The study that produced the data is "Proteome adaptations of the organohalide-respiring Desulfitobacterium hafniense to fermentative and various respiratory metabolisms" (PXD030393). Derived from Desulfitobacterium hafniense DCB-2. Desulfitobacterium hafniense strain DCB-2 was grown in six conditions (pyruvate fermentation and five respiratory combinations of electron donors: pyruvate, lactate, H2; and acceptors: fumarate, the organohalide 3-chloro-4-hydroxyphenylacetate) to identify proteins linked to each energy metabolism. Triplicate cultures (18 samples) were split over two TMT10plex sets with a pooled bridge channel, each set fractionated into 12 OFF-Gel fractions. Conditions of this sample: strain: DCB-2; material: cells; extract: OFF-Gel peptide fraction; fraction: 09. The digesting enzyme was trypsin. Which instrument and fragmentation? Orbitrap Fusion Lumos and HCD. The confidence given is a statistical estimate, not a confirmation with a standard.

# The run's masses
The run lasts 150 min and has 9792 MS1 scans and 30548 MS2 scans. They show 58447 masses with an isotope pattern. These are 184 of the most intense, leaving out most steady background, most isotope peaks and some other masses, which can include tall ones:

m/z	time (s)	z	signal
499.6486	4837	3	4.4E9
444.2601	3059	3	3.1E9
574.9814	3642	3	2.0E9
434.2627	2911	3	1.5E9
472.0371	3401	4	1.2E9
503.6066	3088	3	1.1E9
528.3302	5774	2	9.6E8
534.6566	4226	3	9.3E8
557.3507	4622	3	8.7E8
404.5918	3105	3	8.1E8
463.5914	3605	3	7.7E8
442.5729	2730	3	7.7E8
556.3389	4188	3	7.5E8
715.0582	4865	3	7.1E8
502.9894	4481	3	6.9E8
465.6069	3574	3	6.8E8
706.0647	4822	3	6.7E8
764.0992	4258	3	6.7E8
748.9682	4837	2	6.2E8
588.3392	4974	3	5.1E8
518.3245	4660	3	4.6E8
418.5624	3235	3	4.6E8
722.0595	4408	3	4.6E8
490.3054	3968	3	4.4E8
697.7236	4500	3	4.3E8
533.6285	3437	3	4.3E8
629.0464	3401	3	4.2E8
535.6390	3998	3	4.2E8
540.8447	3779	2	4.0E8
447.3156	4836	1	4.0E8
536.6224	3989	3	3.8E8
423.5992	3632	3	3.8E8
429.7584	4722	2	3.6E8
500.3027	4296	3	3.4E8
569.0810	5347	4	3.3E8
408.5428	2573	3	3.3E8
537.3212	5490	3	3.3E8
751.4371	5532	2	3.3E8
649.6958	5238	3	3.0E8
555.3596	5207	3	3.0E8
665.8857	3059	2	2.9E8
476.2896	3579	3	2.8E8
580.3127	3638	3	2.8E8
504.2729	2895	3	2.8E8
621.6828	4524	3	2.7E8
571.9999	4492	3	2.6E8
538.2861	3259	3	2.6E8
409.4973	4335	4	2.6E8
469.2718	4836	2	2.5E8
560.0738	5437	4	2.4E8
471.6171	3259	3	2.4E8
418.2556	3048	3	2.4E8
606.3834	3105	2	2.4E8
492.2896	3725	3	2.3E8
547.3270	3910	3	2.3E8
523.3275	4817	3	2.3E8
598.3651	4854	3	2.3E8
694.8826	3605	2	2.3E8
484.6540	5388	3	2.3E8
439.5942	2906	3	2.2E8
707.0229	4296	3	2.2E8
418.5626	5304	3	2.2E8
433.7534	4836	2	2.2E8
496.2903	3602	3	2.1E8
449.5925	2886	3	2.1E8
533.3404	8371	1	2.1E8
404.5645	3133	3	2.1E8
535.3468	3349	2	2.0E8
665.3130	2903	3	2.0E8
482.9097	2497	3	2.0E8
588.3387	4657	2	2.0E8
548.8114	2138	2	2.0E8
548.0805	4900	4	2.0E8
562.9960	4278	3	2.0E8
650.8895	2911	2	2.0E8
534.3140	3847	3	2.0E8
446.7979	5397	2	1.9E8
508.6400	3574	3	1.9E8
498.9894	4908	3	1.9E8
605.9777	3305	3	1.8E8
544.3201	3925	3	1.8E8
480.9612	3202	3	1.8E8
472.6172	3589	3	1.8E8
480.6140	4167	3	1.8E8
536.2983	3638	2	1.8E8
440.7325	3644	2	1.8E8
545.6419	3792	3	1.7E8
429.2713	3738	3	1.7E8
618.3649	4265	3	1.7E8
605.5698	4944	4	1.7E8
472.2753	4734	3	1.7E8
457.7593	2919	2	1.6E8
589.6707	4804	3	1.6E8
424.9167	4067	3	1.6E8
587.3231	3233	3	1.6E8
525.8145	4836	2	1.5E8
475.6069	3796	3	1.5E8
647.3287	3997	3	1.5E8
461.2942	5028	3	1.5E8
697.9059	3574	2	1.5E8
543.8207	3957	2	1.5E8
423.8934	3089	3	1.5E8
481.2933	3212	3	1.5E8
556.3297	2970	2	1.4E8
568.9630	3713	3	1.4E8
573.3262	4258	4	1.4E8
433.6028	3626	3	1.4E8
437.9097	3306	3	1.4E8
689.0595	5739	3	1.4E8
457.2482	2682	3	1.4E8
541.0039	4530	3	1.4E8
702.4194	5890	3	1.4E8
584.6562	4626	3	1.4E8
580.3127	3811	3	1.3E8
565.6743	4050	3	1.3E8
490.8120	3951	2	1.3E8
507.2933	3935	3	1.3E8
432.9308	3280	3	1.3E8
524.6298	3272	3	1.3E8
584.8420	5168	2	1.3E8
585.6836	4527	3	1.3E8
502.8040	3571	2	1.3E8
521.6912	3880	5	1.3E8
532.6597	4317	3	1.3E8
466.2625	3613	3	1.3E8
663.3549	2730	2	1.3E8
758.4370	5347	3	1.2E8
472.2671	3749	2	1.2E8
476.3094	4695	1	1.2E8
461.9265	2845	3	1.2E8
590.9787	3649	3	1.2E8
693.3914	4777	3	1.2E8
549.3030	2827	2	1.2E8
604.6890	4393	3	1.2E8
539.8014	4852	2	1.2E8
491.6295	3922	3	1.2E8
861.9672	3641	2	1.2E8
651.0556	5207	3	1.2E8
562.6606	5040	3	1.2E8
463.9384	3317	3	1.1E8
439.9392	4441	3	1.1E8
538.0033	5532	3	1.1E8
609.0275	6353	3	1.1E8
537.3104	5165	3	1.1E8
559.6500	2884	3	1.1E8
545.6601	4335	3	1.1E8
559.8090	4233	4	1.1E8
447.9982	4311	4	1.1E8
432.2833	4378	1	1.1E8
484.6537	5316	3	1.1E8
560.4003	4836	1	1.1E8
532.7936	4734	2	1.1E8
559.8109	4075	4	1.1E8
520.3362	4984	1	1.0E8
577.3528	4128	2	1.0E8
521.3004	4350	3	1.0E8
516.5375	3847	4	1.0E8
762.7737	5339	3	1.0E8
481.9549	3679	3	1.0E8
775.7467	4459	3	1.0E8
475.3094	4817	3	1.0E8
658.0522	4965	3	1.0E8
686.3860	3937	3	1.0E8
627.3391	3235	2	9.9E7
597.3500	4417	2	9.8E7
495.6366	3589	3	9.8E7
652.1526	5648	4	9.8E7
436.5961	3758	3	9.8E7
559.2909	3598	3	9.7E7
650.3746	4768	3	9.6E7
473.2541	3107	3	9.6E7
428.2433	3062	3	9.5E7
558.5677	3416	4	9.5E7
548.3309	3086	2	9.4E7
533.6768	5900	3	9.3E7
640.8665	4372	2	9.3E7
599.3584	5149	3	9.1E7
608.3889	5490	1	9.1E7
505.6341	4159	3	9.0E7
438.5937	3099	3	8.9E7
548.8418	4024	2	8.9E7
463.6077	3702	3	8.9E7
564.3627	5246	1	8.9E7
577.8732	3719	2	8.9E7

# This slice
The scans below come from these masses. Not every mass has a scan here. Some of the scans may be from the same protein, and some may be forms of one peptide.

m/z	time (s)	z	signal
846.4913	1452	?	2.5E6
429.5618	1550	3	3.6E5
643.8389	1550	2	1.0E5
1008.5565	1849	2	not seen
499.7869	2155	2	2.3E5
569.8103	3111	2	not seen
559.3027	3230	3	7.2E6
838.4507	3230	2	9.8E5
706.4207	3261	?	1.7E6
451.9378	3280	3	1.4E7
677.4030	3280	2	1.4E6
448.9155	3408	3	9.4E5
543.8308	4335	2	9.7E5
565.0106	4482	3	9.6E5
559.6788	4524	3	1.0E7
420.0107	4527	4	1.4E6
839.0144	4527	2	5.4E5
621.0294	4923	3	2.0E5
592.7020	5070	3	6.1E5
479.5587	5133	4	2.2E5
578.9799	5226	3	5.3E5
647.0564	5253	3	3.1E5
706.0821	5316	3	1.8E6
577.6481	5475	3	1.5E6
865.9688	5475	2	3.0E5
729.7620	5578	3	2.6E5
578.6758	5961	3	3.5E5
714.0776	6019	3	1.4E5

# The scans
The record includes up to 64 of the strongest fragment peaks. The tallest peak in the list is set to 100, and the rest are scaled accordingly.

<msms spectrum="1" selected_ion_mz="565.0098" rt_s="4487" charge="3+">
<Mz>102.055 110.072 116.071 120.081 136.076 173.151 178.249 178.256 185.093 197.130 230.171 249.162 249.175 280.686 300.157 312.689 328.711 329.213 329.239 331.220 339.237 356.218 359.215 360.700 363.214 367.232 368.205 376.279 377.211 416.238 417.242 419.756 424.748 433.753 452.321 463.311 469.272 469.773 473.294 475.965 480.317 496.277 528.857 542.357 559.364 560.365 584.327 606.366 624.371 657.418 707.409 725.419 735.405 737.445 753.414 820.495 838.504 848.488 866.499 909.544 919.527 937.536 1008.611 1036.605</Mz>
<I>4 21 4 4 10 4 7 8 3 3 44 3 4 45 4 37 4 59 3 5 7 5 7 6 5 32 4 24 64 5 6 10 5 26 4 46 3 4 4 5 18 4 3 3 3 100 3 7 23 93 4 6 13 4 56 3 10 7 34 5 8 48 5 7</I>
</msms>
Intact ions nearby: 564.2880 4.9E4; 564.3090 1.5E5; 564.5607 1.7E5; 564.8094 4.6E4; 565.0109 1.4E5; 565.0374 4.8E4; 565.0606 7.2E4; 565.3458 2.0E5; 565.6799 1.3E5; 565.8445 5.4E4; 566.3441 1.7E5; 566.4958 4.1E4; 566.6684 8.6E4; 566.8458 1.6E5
Peptide call: none found

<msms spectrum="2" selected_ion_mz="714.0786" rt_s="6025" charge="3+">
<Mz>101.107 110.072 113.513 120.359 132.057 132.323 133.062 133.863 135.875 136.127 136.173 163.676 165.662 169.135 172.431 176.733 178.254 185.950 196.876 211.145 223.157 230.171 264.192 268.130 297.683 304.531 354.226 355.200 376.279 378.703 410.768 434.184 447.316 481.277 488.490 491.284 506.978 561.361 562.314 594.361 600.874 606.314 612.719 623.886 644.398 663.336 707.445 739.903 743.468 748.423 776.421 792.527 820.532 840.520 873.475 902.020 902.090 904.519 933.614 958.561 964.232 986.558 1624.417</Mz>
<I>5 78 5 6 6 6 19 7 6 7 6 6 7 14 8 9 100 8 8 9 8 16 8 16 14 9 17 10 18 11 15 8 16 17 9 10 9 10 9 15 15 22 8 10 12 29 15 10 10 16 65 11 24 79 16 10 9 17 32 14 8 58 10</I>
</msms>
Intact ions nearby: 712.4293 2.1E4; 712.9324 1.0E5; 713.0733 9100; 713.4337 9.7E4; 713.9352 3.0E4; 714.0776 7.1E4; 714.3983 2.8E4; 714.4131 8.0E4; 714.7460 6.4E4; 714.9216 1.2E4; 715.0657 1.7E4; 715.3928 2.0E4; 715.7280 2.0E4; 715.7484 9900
Peptide call: (+229.16)-NFDGLPLHLPVM(+15.99)NAK(+229.16)
Estimated probability: 99%
Protein: Molybdopterin oxidoreductase (Dhaf_1197, B8G140)
Ion assignments: y1 376.28, y2 447.32, y3 561.36, y6 904.52, b2 491.28, b3 606.31, b4 663.34, b5 776.42, b6 873.48, b7 986.56, b8^2 562.31, y4-CH4SO 644.40, y5-CH4SO 743.47, y6-CH4SO 840.52, a5 748.42, a7 958.56, imm(H) 110.07, tag ion 230.17

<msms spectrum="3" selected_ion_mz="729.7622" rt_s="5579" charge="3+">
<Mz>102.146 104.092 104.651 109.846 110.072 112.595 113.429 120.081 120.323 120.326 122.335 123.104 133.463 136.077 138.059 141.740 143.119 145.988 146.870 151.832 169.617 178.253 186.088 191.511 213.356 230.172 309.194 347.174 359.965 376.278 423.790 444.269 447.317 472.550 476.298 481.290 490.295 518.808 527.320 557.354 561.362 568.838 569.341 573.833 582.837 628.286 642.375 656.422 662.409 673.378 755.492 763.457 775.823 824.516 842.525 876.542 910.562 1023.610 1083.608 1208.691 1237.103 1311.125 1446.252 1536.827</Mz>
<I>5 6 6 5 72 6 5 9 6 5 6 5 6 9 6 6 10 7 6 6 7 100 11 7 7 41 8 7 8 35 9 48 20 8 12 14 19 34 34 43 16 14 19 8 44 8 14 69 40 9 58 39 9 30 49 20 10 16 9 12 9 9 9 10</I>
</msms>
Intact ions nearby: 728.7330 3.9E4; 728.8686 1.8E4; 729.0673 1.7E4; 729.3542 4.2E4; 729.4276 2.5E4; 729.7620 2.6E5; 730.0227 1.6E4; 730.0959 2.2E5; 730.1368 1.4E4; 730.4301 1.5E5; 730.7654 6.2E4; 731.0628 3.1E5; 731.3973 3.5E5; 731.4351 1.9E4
Peptide call: (+229.16)-VDLVVSHGQFLTTNAK(+229.16)
Estimated probability: 99%
Protein: Molybdopterin oxidoreductase (Dhaf_1950, B8FR75)
Ion assignments: y1 376.28, y2 447.32, y3 561.36, y4 662.41, y5 763.46, y6 876.54, y7 1023.61, y9 1208.69, y10^2 673.38, b2 444.27, b3 557.35, b4 656.42, b5 755.49, b6 842.53, b7^2 490.30, b8^2 518.81, b9^2 582.84, b6-H2O 824.52, b7-H2O^2 481.29, b9-H2O^2 573.83, int. GQ 186.09, imm(H) 110.07, imm(F) 120.08, tag ion 230.17

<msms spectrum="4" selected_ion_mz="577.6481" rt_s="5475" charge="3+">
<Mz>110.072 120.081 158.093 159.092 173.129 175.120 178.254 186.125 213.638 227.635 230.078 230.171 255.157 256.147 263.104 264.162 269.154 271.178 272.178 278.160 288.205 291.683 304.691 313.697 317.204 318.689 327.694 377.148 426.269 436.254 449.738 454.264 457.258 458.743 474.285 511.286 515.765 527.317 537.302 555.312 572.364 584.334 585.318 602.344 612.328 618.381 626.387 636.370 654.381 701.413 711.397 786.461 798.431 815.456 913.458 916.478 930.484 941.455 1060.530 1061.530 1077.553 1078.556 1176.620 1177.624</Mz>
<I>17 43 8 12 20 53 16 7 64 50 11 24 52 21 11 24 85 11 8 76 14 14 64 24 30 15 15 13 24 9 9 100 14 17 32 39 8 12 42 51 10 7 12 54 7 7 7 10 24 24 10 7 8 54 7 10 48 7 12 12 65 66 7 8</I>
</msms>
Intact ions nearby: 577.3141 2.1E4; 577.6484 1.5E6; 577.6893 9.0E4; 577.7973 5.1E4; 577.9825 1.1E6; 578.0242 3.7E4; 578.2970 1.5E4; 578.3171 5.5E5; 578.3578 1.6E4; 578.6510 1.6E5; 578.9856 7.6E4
Peptide call: (+229.16)-SHTVFDNVQWLR
Estimated probability: 99%
Protein: Molybdopterin oxidoreductase (Dhaf_1950, B8FR75)
Ion assignments: y1 175.12, y2 288.21, y3 474.29, y4 602.34, y5 701.41, y6 815.46, y7 930.48, y8 1077.55, y9 1176.62, b1 317.20, b2 454.26, b2^2 227.64, b3 555.31, b3^2 278.16, b4 654.38, b4^2 327.69, b6 916.48, b6^2 458.74, b7^2 515.77, y1-NH3 158.09, y2-NH3 271.18, y3-NH3 457.26, y4-H2O 584.33, y4-NH3 585.32, y6-NH3 798.43, y7-NH3 913.46, y8-NH3 1060.53, b2-H2O 436.25, b3-H2O 537.30, b3-H2O^2 269.15, b4-H2O 636.37, b4-H2O^2 318.69, b6-H2O^2 449.74, a2 426.27, a3 527.32, a4 626.39, int. DN 230.08, int. FD 263.10, int. FDN 377.15, imm(H) 110.07, imm(F) 120.08, imm(W) 159.09, tag ion 230.17, y8-NH3 isotope 1061.53, y8 isotope 1078.56, y9 isotope 1177.62

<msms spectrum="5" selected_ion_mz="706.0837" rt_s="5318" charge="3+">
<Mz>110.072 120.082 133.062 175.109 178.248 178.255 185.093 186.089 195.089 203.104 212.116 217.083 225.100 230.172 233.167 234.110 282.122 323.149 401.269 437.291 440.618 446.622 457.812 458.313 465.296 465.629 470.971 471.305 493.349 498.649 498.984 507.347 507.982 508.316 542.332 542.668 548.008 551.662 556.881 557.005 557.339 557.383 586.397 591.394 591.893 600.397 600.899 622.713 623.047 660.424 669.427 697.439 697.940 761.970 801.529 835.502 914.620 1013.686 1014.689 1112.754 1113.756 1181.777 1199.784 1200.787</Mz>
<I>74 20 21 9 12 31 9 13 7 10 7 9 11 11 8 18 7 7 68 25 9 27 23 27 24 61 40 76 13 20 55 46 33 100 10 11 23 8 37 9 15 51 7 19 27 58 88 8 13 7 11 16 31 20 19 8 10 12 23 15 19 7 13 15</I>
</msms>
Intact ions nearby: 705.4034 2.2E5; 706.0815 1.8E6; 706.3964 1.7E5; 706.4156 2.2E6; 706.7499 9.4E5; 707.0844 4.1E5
Peptide call: (+229.16)-K(+229.16)VDLVVSHGQFLTTN
Estimated probability: 99%
Protein: Molybdopterin oxidoreductase (Dhaf_1950, B8FR75)
Ion assignments: y1 133.06, y2 234.11, b3 801.53, b3^2 401.27, b4 914.62, b4^2 457.81, b5 1013.69, b5^2 507.35, b6 1112.75, b6^2 556.88, b7 1199.78, b7^2 600.40, b9^2 697.44, y2-NH3 217.08, b7-H2O 1181.78, b7-H2O^2 591.39, int. SHG 282.12, int. HGQ 323.15, imm(H) 110.07, imm(F) 120.08, tag ion 230.17, b4^2 isotope 458.31, b6^2 isotope 557.38, b7-H2O^2 isotope 591.89, b6 isotope 1113.76, b7 isotope 1200.79

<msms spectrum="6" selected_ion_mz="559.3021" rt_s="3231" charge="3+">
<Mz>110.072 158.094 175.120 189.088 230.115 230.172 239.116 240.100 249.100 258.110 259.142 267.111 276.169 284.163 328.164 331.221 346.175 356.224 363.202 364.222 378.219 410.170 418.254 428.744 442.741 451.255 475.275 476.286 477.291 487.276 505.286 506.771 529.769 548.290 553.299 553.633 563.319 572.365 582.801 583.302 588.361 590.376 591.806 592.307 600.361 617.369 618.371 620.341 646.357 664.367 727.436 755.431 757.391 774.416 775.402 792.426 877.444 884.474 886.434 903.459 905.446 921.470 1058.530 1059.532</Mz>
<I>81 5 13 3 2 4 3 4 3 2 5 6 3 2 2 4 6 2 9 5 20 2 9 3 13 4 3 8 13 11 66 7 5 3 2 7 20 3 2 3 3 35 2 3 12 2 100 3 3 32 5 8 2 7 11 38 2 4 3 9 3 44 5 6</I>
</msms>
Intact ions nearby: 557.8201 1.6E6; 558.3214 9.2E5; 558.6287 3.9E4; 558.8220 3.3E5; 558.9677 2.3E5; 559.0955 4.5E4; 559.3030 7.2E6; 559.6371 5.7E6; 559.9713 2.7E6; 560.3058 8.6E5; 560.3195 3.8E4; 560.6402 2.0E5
Peptide call: (+229.16)-TSSLHEQTSLSTR
Estimated probability: 99%
Protein: Putative transcriptional regulator, PucR family (Dhaf_0789, B8FWW7)
Ion assignments: y1 175.12, y2 276.17, y3 363.20, y4 476.29, y5 563.32, y6 664.37, y7 792.43, y8 921.47, y9 1058.53, y9^2 529.77, b1 331.22, b2 418.25, b3 505.29, b4 618.37, b5 755.43, b5^2 378.22, b6 884.47, b6^2 442.74, b7^2 506.77, y1-NH3 158.09, y2-NH3 259.14, y3-NH3 346.18, y6-H2O 646.36, y7-H2O 774.42, y7-NH3 775.40, y8-H2O 903.46, b3-H2O 487.28, b4-H2O 600.36, b8-H2O^2 548.29, b9-H2O^2 591.81, a3 477.29, a4 590.38, a5 727.44, prec-H2O^3 553.30, prec-NH3^3 553.63, int. TS 189.09, int. QT 230.12, int. HE-CO 239.12, int. EQ-H2O 240.10, int. HE-H2O 249.10, int. EQ 258.11, int. HE 267.11, imm(H) 110.07, tag ion 230.17, b9-H2O^2 isotope 592.31, y9 isotope 1059.53

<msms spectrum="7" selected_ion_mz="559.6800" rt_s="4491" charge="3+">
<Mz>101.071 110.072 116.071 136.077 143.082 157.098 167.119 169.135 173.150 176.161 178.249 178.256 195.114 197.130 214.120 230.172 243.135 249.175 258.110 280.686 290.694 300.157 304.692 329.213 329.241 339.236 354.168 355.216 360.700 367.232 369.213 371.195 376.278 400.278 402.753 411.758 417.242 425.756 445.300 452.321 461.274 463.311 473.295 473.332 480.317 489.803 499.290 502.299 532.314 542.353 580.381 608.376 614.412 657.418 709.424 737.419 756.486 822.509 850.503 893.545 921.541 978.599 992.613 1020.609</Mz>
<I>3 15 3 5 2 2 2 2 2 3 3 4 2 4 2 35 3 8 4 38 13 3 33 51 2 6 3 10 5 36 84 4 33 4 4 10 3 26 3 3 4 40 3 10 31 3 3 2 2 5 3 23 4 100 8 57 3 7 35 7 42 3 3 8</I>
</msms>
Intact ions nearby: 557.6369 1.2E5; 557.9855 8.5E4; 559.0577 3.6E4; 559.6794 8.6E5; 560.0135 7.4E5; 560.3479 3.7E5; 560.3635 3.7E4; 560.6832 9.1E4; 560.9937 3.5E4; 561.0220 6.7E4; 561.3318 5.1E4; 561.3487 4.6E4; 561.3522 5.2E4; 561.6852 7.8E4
Peptide call: (+229.16)-HLQELAVPPSK(+229.16)
Estimated probability: 99%
Protein: non-specific serine/threonine protein kinase (Dhaf_3844, B8FS72)
Ion assignments: y1 376.28, y2 463.31, y3^2 280.69, y4 657.42, y4^2 329.21, y5 756.49, b1 367.23, b2 480.32, b3 608.38, b3^2 304.69, b4 737.42, b4^2 369.21, b5 850.50, b5^2 425.76, b6 921.54, b6^2 461.27, b7 1020.61, y2-H2O 445.30, y3-H2O 542.35, b4-NH3^2 360.70, b5-NH3^2 417.24, b7-NH3^2 502.30, a1 339.24, a2 452.32, a3 580.38, a4 709.42, a5 822.51, a6 893.55, a7 992.61, int. PP-CO 167.12, int. VP-CO 169.14, int. PP 195.11, int. VP 197.13, int. EL 243.14, int. QE 258.11, int. LQE 371.20, imm(Q) 101.07, imm(H) 110.07, tag ion 230.17

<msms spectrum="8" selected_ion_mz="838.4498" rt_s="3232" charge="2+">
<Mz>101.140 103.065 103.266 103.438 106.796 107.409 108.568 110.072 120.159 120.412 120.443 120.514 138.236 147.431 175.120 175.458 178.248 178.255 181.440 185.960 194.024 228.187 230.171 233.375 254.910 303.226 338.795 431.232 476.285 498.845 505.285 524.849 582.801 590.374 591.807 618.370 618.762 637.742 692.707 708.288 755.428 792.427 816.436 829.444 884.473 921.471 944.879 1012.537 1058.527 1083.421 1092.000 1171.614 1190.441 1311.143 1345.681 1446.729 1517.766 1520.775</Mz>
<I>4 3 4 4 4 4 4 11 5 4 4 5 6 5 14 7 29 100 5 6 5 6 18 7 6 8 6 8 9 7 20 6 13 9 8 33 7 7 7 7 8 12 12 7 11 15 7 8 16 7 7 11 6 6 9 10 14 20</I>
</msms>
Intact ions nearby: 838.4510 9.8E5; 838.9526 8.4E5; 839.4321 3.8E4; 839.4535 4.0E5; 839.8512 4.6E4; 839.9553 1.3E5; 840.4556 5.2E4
The same neutral mass as scan 6, at another charge and at about the same time. Recurring here: scan 6's b4, b5, b6, y1, y4, y7, y8 and y9.
Peptide call: (+229.16)-TSSLHEQTSLSTR
Estimated probability: 99%
Protein: Putative transcriptional regulator, PucR family (Dhaf_0789, B8FWW7)
Ion assignments: y1 175.12, y4 476.29, y7 792.43, y8 921.47, y9 1058.53, y10 1171.61, y12 1345.68, b3 505.29, b4 618.37, b5 755.43, b6 884.47, b7 1012.54, b9-H2O^2 591.81, a1 303.23, a4 590.37, prec-H2O^2 829.44, imm(H) 110.07, tag ion 230.17

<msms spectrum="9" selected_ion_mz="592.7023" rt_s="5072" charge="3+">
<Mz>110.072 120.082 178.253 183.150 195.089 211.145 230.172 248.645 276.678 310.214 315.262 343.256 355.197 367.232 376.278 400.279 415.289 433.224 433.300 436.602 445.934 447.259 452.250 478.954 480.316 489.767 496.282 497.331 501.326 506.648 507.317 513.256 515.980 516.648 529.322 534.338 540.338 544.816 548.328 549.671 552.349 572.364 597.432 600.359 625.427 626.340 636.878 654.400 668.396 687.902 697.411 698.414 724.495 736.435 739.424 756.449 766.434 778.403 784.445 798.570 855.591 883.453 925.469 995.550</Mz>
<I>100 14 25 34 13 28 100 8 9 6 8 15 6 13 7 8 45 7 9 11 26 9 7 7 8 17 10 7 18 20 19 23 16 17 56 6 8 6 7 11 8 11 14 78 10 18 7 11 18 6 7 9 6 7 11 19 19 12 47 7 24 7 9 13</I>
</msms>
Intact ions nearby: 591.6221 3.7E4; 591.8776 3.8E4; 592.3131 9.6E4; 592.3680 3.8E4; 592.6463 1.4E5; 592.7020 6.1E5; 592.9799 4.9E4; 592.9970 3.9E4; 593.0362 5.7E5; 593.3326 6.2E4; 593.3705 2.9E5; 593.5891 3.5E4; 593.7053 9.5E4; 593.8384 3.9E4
Peptide call: (+229.16)-LGEAPSHGK(+229.16)PIVL
Estimated probability: 99%
Protein: Sporulation initiation inhibitor protein Soj (Dhaf_4954, B8G0L0)
Ion assignments: y5 798.57, y6 855.59, b1 343.26, b2 400.28, b3 529.32, b4 600.36, b5 697.41, b6 784.45, b8^2 489.77, b9^2 668.40, b6-H2O 766.43, b7-H2O^2 452.25, a1 315.26, a3 501.33, a4 572.36, a6 756.45, int. PIV 310.21, int. HGK(+229.16) 552.35, int. GK(+229.16)PI 625.43, int. PSHGK(+229.16) 736.44, imm(H) 110.07, tag ion 230.17

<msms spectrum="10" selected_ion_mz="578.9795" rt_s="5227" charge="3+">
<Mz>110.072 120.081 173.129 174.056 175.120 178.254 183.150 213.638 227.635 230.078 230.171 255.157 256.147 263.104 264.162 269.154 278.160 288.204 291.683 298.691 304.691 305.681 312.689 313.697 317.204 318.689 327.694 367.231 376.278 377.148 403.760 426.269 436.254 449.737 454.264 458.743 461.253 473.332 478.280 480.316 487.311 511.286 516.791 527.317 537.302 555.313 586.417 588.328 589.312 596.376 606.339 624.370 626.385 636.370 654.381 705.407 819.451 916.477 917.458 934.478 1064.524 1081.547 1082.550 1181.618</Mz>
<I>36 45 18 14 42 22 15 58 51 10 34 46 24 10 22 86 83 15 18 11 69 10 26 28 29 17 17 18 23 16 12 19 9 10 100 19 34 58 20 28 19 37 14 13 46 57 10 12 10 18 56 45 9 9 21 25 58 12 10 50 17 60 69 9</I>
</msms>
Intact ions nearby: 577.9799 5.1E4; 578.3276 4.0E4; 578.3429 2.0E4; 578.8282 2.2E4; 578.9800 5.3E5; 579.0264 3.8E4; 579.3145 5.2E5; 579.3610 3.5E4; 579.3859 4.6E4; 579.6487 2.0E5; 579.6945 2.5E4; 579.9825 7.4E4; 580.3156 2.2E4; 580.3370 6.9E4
Relative to scan 4, the neutral mass is about 3.99 Da heavier. Shared peaks include that scan's b3, b3^2, b4, b4^2, b6, b6^2, y1 and y2. Moved by the same mass: scan 4's y3 to 478.28, y4 to 606.34, y5 to 705.41, y6 to 819.45, y7 to 934.48.
Peptide call: (+229.16)-SHTVFDNVQW(+3.99)LR
Estimated probability: 90%
Protein: Molybdopterin oxidoreductase (Dhaf_1950, B8FR75)
Ion assignments: y1 175.12, y2 288.20, y3 478.28, y4 606.34, y5 705.41, y6 819.45, y7 934.48, y8 1081.55, b1 317.20, b2 454.26, b2^2 227.64, b3 555.31, b3^2 278.16, b4 654.38, b4^2 327.69, b6 916.48, b6^2 458.74, y3-NH3 461.25, y4-H2O 588.33, y4-NH3 589.31, y7-NH3 917.46, y8-NH3 1064.52, b2-H2O 436.25, b3-H2O 537.30, b3-H2O^2 269.15, b4-H2O 636.37, b4-H2O^2 318.69, b6-H2O^2 449.74, a2 426.27, a3 527.32, a4 626.39, int. DN 230.08, int. FD 263.10, int. FDN 377.15, imm(H) 110.07, imm(F) 120.08, tag ion 230.17, y8 isotope 1082.55

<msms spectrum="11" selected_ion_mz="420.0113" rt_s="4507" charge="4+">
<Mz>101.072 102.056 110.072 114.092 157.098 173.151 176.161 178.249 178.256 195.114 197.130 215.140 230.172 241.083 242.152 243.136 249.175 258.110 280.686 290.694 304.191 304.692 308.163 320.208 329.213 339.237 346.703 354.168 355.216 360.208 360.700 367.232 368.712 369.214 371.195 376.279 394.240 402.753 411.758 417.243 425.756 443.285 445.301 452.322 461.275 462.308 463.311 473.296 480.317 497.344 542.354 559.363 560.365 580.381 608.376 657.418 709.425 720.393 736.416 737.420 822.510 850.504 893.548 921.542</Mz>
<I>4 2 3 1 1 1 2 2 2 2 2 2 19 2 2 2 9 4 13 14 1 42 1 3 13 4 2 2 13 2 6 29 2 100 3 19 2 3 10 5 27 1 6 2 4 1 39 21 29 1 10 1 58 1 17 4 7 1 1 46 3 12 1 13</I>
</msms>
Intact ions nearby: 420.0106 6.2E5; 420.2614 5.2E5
The same neutral mass as scan 7, in a different charge state and at about the same time. The peaks in common include that scan's b5^2, b6, b6^2, y1, y2, y3^2, y4 and y4^2.
Peptide call: (+229.16)-HLQELAVPPSK(+229.16)
Estimated probability: 99%
Protein: non-specific serine/threonine protein kinase (Dhaf_3844, B8FS72)
Ion assignments: y1 376.28, y2 463.31, y3 560.37, y3^2 280.69, y4 657.42, y4^2 329.21, b1 367.23, b2 480.32, b3 608.38, b3^2 304.69, b4 737.42, b4^2 369.21, b5 850.50, b5^2 425.76, b6 921.54, b6^2 461.28, y2-H2O 445.30, y3-H2O 542.35, y4-H2O^2 320.21, b2-H2O 462.31, b4-NH3 720.39, b4-H2O^2 360.21, b4-NH3^2 360.70, b5-NH3^2 417.24, a1 339.24, a2 452.32, a3 580.38, a4 709.43, a5 822.51, a6 893.55, int. PP 195.11, int. VP 197.13, int. EL-CO 215.14, int. LQ 242.15, int. EL 243.14, int. QE 258.11, int. LQE 371.20, imm(Q) 101.07, imm(E) 102.06, imm(H) 110.07, tag ion 230.17

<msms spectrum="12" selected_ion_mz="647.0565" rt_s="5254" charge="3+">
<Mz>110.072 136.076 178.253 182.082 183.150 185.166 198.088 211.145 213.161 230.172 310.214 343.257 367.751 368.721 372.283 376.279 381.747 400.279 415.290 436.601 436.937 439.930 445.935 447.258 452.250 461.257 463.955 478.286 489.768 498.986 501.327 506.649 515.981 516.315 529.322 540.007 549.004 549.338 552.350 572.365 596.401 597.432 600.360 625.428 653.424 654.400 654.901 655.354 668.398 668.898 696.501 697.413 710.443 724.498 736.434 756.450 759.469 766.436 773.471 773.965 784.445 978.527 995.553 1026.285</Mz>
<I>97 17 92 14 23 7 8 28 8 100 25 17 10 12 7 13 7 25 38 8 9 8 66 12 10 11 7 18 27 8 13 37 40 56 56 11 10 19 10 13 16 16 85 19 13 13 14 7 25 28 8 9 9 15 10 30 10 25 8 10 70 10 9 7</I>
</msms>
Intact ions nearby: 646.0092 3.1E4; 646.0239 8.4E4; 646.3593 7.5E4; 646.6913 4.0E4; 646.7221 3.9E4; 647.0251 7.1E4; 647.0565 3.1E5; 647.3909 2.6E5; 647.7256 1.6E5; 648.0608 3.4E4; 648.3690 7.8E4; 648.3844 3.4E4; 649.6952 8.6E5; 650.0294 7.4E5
Relative to scan 9, the neutral mass is about 163.06 Da heavier. Shared peaks include scan 9's b1, b2, b3, b4, b5, b6, b8^2 and b9^2.
Peptide call: (+229.16)-LGEAPSHGK(+229.16)PIVLY
Estimated probability: 99%
Protein: Sporulation initiation inhibitor protein Soj (Dhaf_4954, B8G0L0)
Ion assignments: y1 182.08, b1 343.26, b2 400.28, b3 529.32, b4 600.36, b5 697.41, b6 784.45, b7^2 461.26, b8 978.53, b8^2 489.77, b9^2 668.40, b11^2 773.47, b6-H2O 766.44, b7-H2O^2 452.25, a2 372.28, a3 501.33, a4 572.37, a6 756.45, int. PIV 310.21, int. HGK(+229.16) 552.35, int. GK(+229.16)PI 625.43, int. PSHGK(+229.16) 736.43, imm(H) 110.07, imm(Y) 136.08, tag ion 230.17, b9^2 isotope 668.90

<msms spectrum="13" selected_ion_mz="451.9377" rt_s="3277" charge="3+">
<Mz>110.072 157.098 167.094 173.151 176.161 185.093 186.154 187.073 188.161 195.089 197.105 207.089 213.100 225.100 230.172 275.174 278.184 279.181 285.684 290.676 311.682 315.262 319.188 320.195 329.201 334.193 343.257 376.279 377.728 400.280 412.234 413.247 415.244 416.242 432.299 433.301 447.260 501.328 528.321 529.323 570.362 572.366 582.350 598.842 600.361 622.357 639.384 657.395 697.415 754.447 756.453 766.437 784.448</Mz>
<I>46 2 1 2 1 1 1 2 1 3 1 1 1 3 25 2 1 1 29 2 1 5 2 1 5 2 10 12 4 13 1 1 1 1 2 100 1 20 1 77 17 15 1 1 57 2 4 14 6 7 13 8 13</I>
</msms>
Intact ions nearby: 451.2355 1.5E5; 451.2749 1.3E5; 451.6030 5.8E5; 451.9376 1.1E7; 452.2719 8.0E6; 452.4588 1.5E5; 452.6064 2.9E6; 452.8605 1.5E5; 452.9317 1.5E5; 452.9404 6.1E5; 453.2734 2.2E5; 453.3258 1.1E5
Compared with scan 9, this peptide measures about 422.29 Da lighter. Shared peaks include that scan's b1, b2, b3, b4, b5 and b6. Shifted by that mass: scan 9's y5 to 376.28 (y1 here), y6 to 433.30 (y2 here).
Peptide call: (+229.16)-LGEAPSHGK(+229.16)
Estimated probability: 99%
Protein: Sporulation initiation inhibitor protein Soj (Dhaf_4954, B8G0L0)
Ion assignments: y1 376.28, y2 433.30, y3 570.36, y3^2 285.68, y4 657.40, y4^2 329.20, y5 754.45, y5^2 377.73, y6^2 413.25, b1 343.26, b2 400.28, b3 529.32, b4 600.36, b5 697.42, b6 784.45, y4-H2O 639.38, y4-H2O^2 320.20, b4-H2O 582.35, b6-H2O 766.44, a1 315.26, a3 501.33, a4 572.37, a6 756.45, int. PS-CO 157.10, int. HG-CO 167.09, int. PS 185.09, int. GE 187.07, int. HG 195.09, int. SH-CO 197.11, int. SH-H2O 207.09, int. SH 225.10, imm(H) 110.07, tag ion 230.17

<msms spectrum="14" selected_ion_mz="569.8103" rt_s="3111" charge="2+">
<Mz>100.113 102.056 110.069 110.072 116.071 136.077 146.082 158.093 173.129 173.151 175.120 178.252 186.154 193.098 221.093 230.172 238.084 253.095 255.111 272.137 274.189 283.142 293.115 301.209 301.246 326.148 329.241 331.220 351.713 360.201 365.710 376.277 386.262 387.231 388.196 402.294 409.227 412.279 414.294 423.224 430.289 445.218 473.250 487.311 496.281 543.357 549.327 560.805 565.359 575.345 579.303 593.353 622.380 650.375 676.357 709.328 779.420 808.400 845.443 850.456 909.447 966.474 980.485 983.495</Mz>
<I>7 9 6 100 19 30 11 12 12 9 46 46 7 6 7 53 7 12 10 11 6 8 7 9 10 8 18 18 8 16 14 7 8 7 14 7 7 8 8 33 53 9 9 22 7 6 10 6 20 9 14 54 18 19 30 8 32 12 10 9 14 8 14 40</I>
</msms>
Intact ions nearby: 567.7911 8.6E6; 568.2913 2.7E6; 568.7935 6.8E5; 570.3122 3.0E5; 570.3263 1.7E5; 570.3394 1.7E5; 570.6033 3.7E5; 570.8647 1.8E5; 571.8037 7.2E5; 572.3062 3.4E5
Peptide call: (+229.16)-TVGYEANR
Estimated probability: 99%
Protein: CO dehydrogenase/acetyl-CoA synthase delta subunit, TIM barrel (Dhaf_2793, B8FX98)
Ion assignments: y1 175.12, y3 360.20, y6 709.33, y7 808.40, b1 331.22, b2 430.29, b3 487.31, b4 650.38, b5 779.42, b6 850.46, y1-NH3 158.09, y2-NH3 272.14, b2-H2O 412.28, a2 402.29, a4 622.38, prec-H2O^2 560.81, imm(E) 102.06, imm(Y) 136.08, tag ion 230.17

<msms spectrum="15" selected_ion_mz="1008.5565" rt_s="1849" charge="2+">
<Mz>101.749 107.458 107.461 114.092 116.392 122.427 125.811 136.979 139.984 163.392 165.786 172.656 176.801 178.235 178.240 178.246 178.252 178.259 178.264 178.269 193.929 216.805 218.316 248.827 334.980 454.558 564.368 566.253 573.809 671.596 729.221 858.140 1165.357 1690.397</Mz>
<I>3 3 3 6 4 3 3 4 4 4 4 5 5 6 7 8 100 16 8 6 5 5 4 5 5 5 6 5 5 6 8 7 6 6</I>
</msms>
Peptide call: no reliable match

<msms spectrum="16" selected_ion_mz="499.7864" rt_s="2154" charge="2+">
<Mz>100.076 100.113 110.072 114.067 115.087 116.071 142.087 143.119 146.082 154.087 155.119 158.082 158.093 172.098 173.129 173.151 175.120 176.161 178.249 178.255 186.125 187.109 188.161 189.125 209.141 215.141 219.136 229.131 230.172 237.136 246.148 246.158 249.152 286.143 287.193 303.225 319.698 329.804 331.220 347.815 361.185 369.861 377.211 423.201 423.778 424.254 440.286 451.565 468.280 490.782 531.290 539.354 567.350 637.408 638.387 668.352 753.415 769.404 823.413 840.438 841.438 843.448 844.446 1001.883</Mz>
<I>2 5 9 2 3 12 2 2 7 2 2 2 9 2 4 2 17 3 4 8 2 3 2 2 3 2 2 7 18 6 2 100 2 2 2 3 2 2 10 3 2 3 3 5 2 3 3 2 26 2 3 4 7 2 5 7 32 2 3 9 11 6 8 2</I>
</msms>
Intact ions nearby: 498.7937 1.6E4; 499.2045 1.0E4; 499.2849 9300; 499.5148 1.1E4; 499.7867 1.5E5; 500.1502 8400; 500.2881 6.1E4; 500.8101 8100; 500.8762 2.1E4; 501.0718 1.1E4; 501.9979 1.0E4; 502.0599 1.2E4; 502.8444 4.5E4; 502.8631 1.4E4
Peptide call: (+229.16)-THVADAR
Estimated probability: 98%
Protein: Cobalt-precorrin-5B C(1)-methyltransferase (cbiD, Q24Q31)
Ion assignments: y1 175.12, y2 246.16, y3 361.19, y5 531.29, y6 668.35, b1 331.22, b2 468.28, b3 567.35, b4 638.39, b4^2 319.70, b5 753.42, b5^2 377.21, y1-NH3 158.09, y2-NH3 229.13, a1 303.23, a2 440.29, a3 539.35, prec-H2O^2 490.78, int. HV-CO 209.14, int. HV 237.14, int. VAD 286.14, int. HVAD 423.20, imm(H) 110.07, tag ion 230.17

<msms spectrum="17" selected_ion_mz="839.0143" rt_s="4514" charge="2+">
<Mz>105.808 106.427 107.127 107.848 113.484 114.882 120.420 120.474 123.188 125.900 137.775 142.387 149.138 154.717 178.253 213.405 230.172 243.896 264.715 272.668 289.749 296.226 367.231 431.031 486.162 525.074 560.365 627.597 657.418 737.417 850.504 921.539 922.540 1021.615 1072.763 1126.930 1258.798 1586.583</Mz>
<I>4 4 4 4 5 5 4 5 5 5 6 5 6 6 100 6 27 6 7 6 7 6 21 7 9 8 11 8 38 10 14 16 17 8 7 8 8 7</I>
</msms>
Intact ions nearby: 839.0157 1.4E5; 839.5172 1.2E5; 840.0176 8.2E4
Same neutral mass as scan 11, in a different charge state and at about the same time. Recurring here: that scan's b1, b4, b5, b6, y3 and y4.
Peptide call: (+229.16)-HLQELAVPPSK(+229.16)
Estimated probability: 99%
Protein: non-specific serine/threonine protein kinase (Dhaf_3844, B8FS72)
Ion assignments: y3 560.37, y4 657.42, b1 367.23, b4 737.42, b5 850.50, b6 921.54, tag ion 230.17, b6 isotope 922.54

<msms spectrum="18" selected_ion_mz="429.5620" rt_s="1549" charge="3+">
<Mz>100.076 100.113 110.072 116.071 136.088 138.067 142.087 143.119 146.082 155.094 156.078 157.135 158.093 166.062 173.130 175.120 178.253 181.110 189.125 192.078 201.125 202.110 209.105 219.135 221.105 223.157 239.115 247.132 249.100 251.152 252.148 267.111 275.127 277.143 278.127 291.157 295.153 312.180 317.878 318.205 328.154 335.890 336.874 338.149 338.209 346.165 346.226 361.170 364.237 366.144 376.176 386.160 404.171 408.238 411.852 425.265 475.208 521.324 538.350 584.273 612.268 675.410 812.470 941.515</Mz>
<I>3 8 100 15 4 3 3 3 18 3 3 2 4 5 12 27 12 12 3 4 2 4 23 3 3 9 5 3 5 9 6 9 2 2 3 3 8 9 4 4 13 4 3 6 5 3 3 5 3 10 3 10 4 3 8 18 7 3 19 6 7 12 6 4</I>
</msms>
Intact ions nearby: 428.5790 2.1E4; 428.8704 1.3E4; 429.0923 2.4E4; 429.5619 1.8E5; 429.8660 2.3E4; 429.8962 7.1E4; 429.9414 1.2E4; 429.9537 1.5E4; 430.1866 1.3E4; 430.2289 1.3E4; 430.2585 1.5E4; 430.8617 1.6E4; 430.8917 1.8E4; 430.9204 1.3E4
Peptide call: HAHEHHIIHR
Estimated probability: 99%
Protein: non-specific serine/threonine protein kinase (Dhaf_3844, B8FS72)
Ion assignments: y1 175.12, y2 312.18, y3 425.27, y4 538.35, y5 675.41, y5^2 338.21, y6 812.47, y7 941.52, b2 209.11, b3 346.17, b4 475.21, b5 612.27, y1-NH3 158.09, y2-NH3 295.15, y3-NH3 408.24, y4-NH3 521.32, b3-H2O 328.15, a2 181.11, a5 584.27, int. HI-CO 223.16, int. HE-CO 239.12, int. HH-CO 247.13, int. HE-H2O 249.10, int. HI 251.15, int. HE 267.11, int. HH 275.13, int. AHE 338.15, int. HII 364.24, int. HEH-H2O 386.16, int. HEH 404.17, imm(H) 110.07

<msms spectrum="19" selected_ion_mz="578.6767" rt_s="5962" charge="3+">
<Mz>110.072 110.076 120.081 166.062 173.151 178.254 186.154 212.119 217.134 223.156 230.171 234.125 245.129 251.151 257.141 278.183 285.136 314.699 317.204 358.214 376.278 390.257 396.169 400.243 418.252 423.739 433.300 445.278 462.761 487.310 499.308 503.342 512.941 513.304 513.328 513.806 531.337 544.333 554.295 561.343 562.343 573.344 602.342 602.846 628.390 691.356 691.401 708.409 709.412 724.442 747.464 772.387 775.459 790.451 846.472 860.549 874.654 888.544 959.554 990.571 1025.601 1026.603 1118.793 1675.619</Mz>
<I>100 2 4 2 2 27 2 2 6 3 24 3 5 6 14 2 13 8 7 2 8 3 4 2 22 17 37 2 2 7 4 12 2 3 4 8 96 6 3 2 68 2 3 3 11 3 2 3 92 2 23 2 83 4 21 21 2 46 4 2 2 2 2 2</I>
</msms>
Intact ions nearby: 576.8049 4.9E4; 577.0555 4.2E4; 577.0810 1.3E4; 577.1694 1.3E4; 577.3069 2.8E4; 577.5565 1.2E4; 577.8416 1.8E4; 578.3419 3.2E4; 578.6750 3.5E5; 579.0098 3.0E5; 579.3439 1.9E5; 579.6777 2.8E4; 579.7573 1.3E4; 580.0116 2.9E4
Peptide call: (+229.16)-STLPFLHFEGK(+229.16)
Estimated probability: 99%
Protein: CO dehydrogenase/acetyl-CoA synthase delta subunit, TIM barrel (Dhaf_2793, B8FX98)
Ion assignments: y1 376.28, y2 433.30, y3 562.34, y4 709.41, y5 846.47, y5^2 423.74, y6 959.55, y8^2 602.34, b1 317.20, b2 418.25, b3 531.34, b4 628.39, b5 775.46, b6 888.54, b7 1025.60, b7^2 513.30, y3-H2O 544.33, y4-H2O 691.40, b2-H2O 400.24, b3-H2O 513.33, a2 390.26, a3 503.34, a5 747.46, a6 860.55, int. PF-CO 217.13, int. LH-CO 223.16, int. PF 245.13, int. LH 251.15, int. HF-CO 257.14, int. HF 285.14, int. LPF 358.21, imm(H) 110.07, imm(F) 120.08, tag ion 230.17, y8^2 isotope 602.85, b7 isotope 1026.60

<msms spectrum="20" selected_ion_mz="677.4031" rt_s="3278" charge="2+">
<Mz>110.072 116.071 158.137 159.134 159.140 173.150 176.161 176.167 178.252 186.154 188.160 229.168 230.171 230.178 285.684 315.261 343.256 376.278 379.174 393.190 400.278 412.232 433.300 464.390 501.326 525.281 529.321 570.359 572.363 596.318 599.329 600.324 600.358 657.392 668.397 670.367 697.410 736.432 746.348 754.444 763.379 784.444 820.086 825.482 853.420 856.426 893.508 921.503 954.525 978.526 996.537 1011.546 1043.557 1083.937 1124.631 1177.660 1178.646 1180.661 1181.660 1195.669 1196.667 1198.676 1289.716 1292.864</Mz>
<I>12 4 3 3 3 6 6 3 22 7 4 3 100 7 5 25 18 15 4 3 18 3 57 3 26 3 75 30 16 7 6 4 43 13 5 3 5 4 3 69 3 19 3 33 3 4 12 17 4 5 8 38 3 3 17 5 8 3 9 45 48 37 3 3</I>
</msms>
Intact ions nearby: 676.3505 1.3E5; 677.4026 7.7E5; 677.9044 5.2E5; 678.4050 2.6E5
Same neutral mass as scan 13, in a different charge state and at about the same time. Shared peaks include scan 13's b4, b5, b6, y1, y2, y3, y4 and y5.
Peptide call: (+229.16)-LGEAPSHGK(+229.16)
Estimated probability: 99%
Protein: Sporulation initiation inhibitor protein Soj (Dhaf_4954, B8G0L0)
Ion assignments: y1 376.28, y2 433.30, y3 570.36, y4 657.39, y5 754.44, y6 825.48, y7 954.53, y8 1011.55, b1 343.26, b2 400.28, b3 529.32, b4 600.36, b5 697.41, b6 784.44, b7 921.50, b8 978.53, y5-H2O 736.43, a1 315.26, a3 501.33, a4 572.36, a7 893.51, prec-H2O^2 668.40, int. PSHG 379.17, int. APSH 393.19, imm(H) 110.07, tag ion 230.17

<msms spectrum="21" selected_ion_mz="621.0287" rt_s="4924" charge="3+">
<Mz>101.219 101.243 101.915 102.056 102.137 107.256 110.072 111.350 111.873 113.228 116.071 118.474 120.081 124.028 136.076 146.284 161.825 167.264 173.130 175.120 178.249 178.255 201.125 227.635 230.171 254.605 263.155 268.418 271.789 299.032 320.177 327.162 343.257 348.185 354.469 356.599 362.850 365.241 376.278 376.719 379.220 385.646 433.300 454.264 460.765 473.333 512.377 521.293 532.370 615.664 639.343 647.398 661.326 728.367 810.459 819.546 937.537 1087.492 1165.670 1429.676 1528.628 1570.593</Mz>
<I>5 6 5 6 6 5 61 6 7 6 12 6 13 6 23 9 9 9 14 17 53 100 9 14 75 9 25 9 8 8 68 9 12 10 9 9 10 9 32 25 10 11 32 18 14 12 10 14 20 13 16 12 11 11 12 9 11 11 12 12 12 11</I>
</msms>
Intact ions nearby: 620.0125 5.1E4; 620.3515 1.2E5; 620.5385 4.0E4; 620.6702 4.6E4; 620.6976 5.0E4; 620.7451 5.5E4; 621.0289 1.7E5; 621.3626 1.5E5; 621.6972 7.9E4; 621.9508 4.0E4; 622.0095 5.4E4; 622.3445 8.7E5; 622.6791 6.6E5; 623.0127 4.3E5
Peptide call: (+229.16)-SHANIVSIYDVGK(+229.16)
Estimated probability: 99%
Protein: non-specific serine/threonine protein kinase (Dhaf_3844, B8FS72)
Ion assignments: y1 376.28, y2 433.30, y3 532.37, y4 647.40, y5 810.46, b2 454.26, b2^2 227.64, b3^2 263.16, b4 639.34, b4^2 320.18, b5^2 376.72, b7-H2O^2 460.77, imm(H) 110.07, imm(Y) 136.08, tag ion 230.17

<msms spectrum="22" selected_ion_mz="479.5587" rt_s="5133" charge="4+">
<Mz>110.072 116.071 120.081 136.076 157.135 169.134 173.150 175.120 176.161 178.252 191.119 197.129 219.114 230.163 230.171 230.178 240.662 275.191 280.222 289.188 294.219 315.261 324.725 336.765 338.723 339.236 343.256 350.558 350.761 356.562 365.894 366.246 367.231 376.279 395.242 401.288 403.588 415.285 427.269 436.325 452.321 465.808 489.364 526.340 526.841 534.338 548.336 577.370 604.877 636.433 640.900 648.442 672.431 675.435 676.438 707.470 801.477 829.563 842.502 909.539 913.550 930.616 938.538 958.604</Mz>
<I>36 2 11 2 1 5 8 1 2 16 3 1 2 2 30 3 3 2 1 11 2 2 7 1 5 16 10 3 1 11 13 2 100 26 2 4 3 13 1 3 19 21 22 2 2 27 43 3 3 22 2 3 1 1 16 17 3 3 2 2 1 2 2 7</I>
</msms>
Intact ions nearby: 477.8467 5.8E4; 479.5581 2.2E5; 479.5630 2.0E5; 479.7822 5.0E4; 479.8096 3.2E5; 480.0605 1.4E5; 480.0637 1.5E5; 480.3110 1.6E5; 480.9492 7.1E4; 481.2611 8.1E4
Peptide call: (+229.16)-K(+229.16)IEEHLAFLK(+229.16)
Estimated probability: 99%
Protein: Transcriptional regulator, MerR family (Dhaf_1962, B8FR87)
Ion assignments: y1 376.28, y2 489.36, y3 636.43, y4 707.47, b1^2 294.22, b2^2 350.76, b3 829.56, b3^2 415.29, b4 958.60, b5^2 548.34, b5^3 365.89, b6^2 604.88, b6^3 403.59, b7^3 427.27, imm(H) 110.07, imm(F) 120.08, tag ion 230.17

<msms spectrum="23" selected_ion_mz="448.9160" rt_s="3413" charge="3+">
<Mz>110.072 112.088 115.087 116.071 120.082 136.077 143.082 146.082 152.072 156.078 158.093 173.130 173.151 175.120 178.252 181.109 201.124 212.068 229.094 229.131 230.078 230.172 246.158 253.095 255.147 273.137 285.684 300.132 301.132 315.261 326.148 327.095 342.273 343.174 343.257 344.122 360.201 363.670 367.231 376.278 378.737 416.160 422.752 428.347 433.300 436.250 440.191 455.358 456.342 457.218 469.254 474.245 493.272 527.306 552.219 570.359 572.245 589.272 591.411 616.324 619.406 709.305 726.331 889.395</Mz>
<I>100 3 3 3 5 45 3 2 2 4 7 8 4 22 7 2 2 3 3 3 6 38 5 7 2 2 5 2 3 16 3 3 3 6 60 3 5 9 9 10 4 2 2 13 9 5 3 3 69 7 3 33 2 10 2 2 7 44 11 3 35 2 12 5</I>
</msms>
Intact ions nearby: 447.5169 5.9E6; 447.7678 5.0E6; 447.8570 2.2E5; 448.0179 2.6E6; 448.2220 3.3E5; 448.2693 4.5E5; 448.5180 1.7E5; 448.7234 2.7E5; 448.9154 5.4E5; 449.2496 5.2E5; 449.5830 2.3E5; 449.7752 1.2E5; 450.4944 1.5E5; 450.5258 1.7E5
Peptide call: (+229.16)-LIYHDNNAR
Estimated probability: 99%
Protein: a variant or close relative of Molybdopterin oxidoreductase (Dhaf_1950, B8FR75)
Ion assignments: y1 175.12, y2 246.16, y3 360.20, y4 474.25, y5 589.27, y6 726.33, y6^2 363.67, y7 889.40, b1 343.26, b2 456.34, b3 619.41, b4^2 378.74, b5^2 436.25, b6^2 493.27, y1-NH3 158.09, y2-NH3 229.13, y3-NH3 343.17, y4-NH3 457.22, y5-NH3 572.25, y6-NH3 709.31, a1 315.26, a2 428.35, a3 591.41, int. NN 229.09, int. DN 230.08, int. HD 253.10, int. YH-CO 273.14, int. NNA 300.13, int. YH 301.13, int. DNN 344.12, int. YHD 416.16, imm(H) 110.07, imm(R-NH3) 112.09, imm(Y) 136.08, tag ion 230.17

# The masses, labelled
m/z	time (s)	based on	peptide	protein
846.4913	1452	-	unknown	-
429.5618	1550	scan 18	HAHEHHIIHR	non-specific serine/threonine protein kinase (B8FS72)
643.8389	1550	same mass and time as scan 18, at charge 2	HAHEHHIIHR	non-specific serine/threonine protein kinase (B8FS72)
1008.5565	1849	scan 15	unknown	-
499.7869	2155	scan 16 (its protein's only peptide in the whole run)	(+229.16)-THVADAR	cbiD (rests on one peptide)
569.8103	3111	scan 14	(+229.16)-TVGYEANR	CO dehydrogenase/acetyl-CoA synthase delta subunit, TIM barrel (B8FX98)
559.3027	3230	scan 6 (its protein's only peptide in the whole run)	(+229.16)-TSSLHEQTSLSTR	Putative transcriptional regulator, PucR family (B8FWW7) (rests on one peptide)
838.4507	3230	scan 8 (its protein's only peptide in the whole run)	(+229.16)-TSSLHEQTSLSTR	Putative transcriptional regulator, PucR family (B8FWW7) (rests on one peptide)
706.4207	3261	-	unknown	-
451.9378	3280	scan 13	(+229.16)-LGEAPSHGK(+229.16)	Sporulation initiation inhibitor protein Soj (B8G0L0)
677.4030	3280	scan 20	(+229.16)-LGEAPSHGK(+229.16)	Sporulation initiation inhibitor protein Soj (B8G0L0)
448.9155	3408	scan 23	(+229.16)-LIYHDNNAR	a variant or close relative of Molybdopterin oxidoreductase (B8FR75)
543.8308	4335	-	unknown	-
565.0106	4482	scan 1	unknown	-
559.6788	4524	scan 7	(+229.16)-HLQELAVPPSK(+229.16)	non-specific serine/threonine protein kinase (B8FS72)
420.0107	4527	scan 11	(+229.16)-HLQELAVPPSK(+229.16)	non-specific serine/threonine protein kinase (B8FS72)
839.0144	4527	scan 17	(+229.16)-HLQELAVPPSK(+229.16)	non-specific serine/threonine protein kinase (B8FS72)
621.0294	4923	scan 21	(+229.16)-SHANIVSIYDVGK(+229.16)	non-specific serine/threonine protein kinase (B8FS72)
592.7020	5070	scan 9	(+229.16)-LGEAPSHGK(+229.16)PIVL	Sporulation initiation inhibitor protein Soj (B8G0L0)
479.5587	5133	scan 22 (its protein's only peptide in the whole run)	(+229.16)-K(+229.16)IEEHLAFLK(+229.16)	Transcriptional regulator, MerR family (B8FR87) (rests on one peptide)
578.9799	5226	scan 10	(+229.16)-SHTVFDNVQW(+3.99)LR	Molybdopterin oxidoreductase (B8FR75)
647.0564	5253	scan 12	(+229.16)-LGEAPSHGK(+229.16)PIVLY	Sporulation initiation inhibitor protein Soj (B8G0L0)
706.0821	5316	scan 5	(+229.16)-K(+229.16)VDLVVSHGQFLTTN	Molybdopterin oxidoreductase (B8FR75)
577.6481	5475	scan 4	(+229.16)-SHTVFDNVQWLR	Molybdopterin oxidoreductase (B8FR75)
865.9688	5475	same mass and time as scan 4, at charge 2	(+229.16)-SHTVFDNVQWLR	Molybdopterin oxidoreductase (B8FR75)
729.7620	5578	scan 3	(+229.16)-VDLVVSHGQFLTTNAK(+229.16)	Molybdopterin oxidoreductase (B8FR75)
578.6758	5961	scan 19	(+229.16)-STLPFLHFEGK(+229.16)	CO dehydrogenase/acetyl-CoA synthase delta subunit, TIM barrel (B8FX98)
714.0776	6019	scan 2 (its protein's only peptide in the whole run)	(+229.16)-NFDGLPLHLPVM(+15.99)NAK(+229.16)	Molybdopterin oxidoreductase (B8G140) (rests on one peptide)

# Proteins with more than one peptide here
- Scans 3, 4, 5, 10 and 23: 4 peptides of Molybdopterin oxidoreductase (Dhaf_1950, B8FR75) or of its close relatives.
- Scans 7, 11, 17, 18 and 21: 3 peptides of non-specific serine/threonine protein kinase (Dhaf_3844, B8FS72). These scans cover residues 65-77, 122-131 and 220-230 of its 579 residues.
- Scans 9, 12, 13 and 20: 3 peptides of Sporulation initiation inhibitor protein Soj (Dhaf_4954, B8G0L0). These scans cover residues 219-232 of its 253 residues.
- Scans 14 and 19: 2 peptides of CO dehydrogenase/acetyl-CoA synthase delta subunit, TIM barrel (Dhaf_2793, B8FX98). These scans cover residues 39-49 and 252-259 of its 322 residues.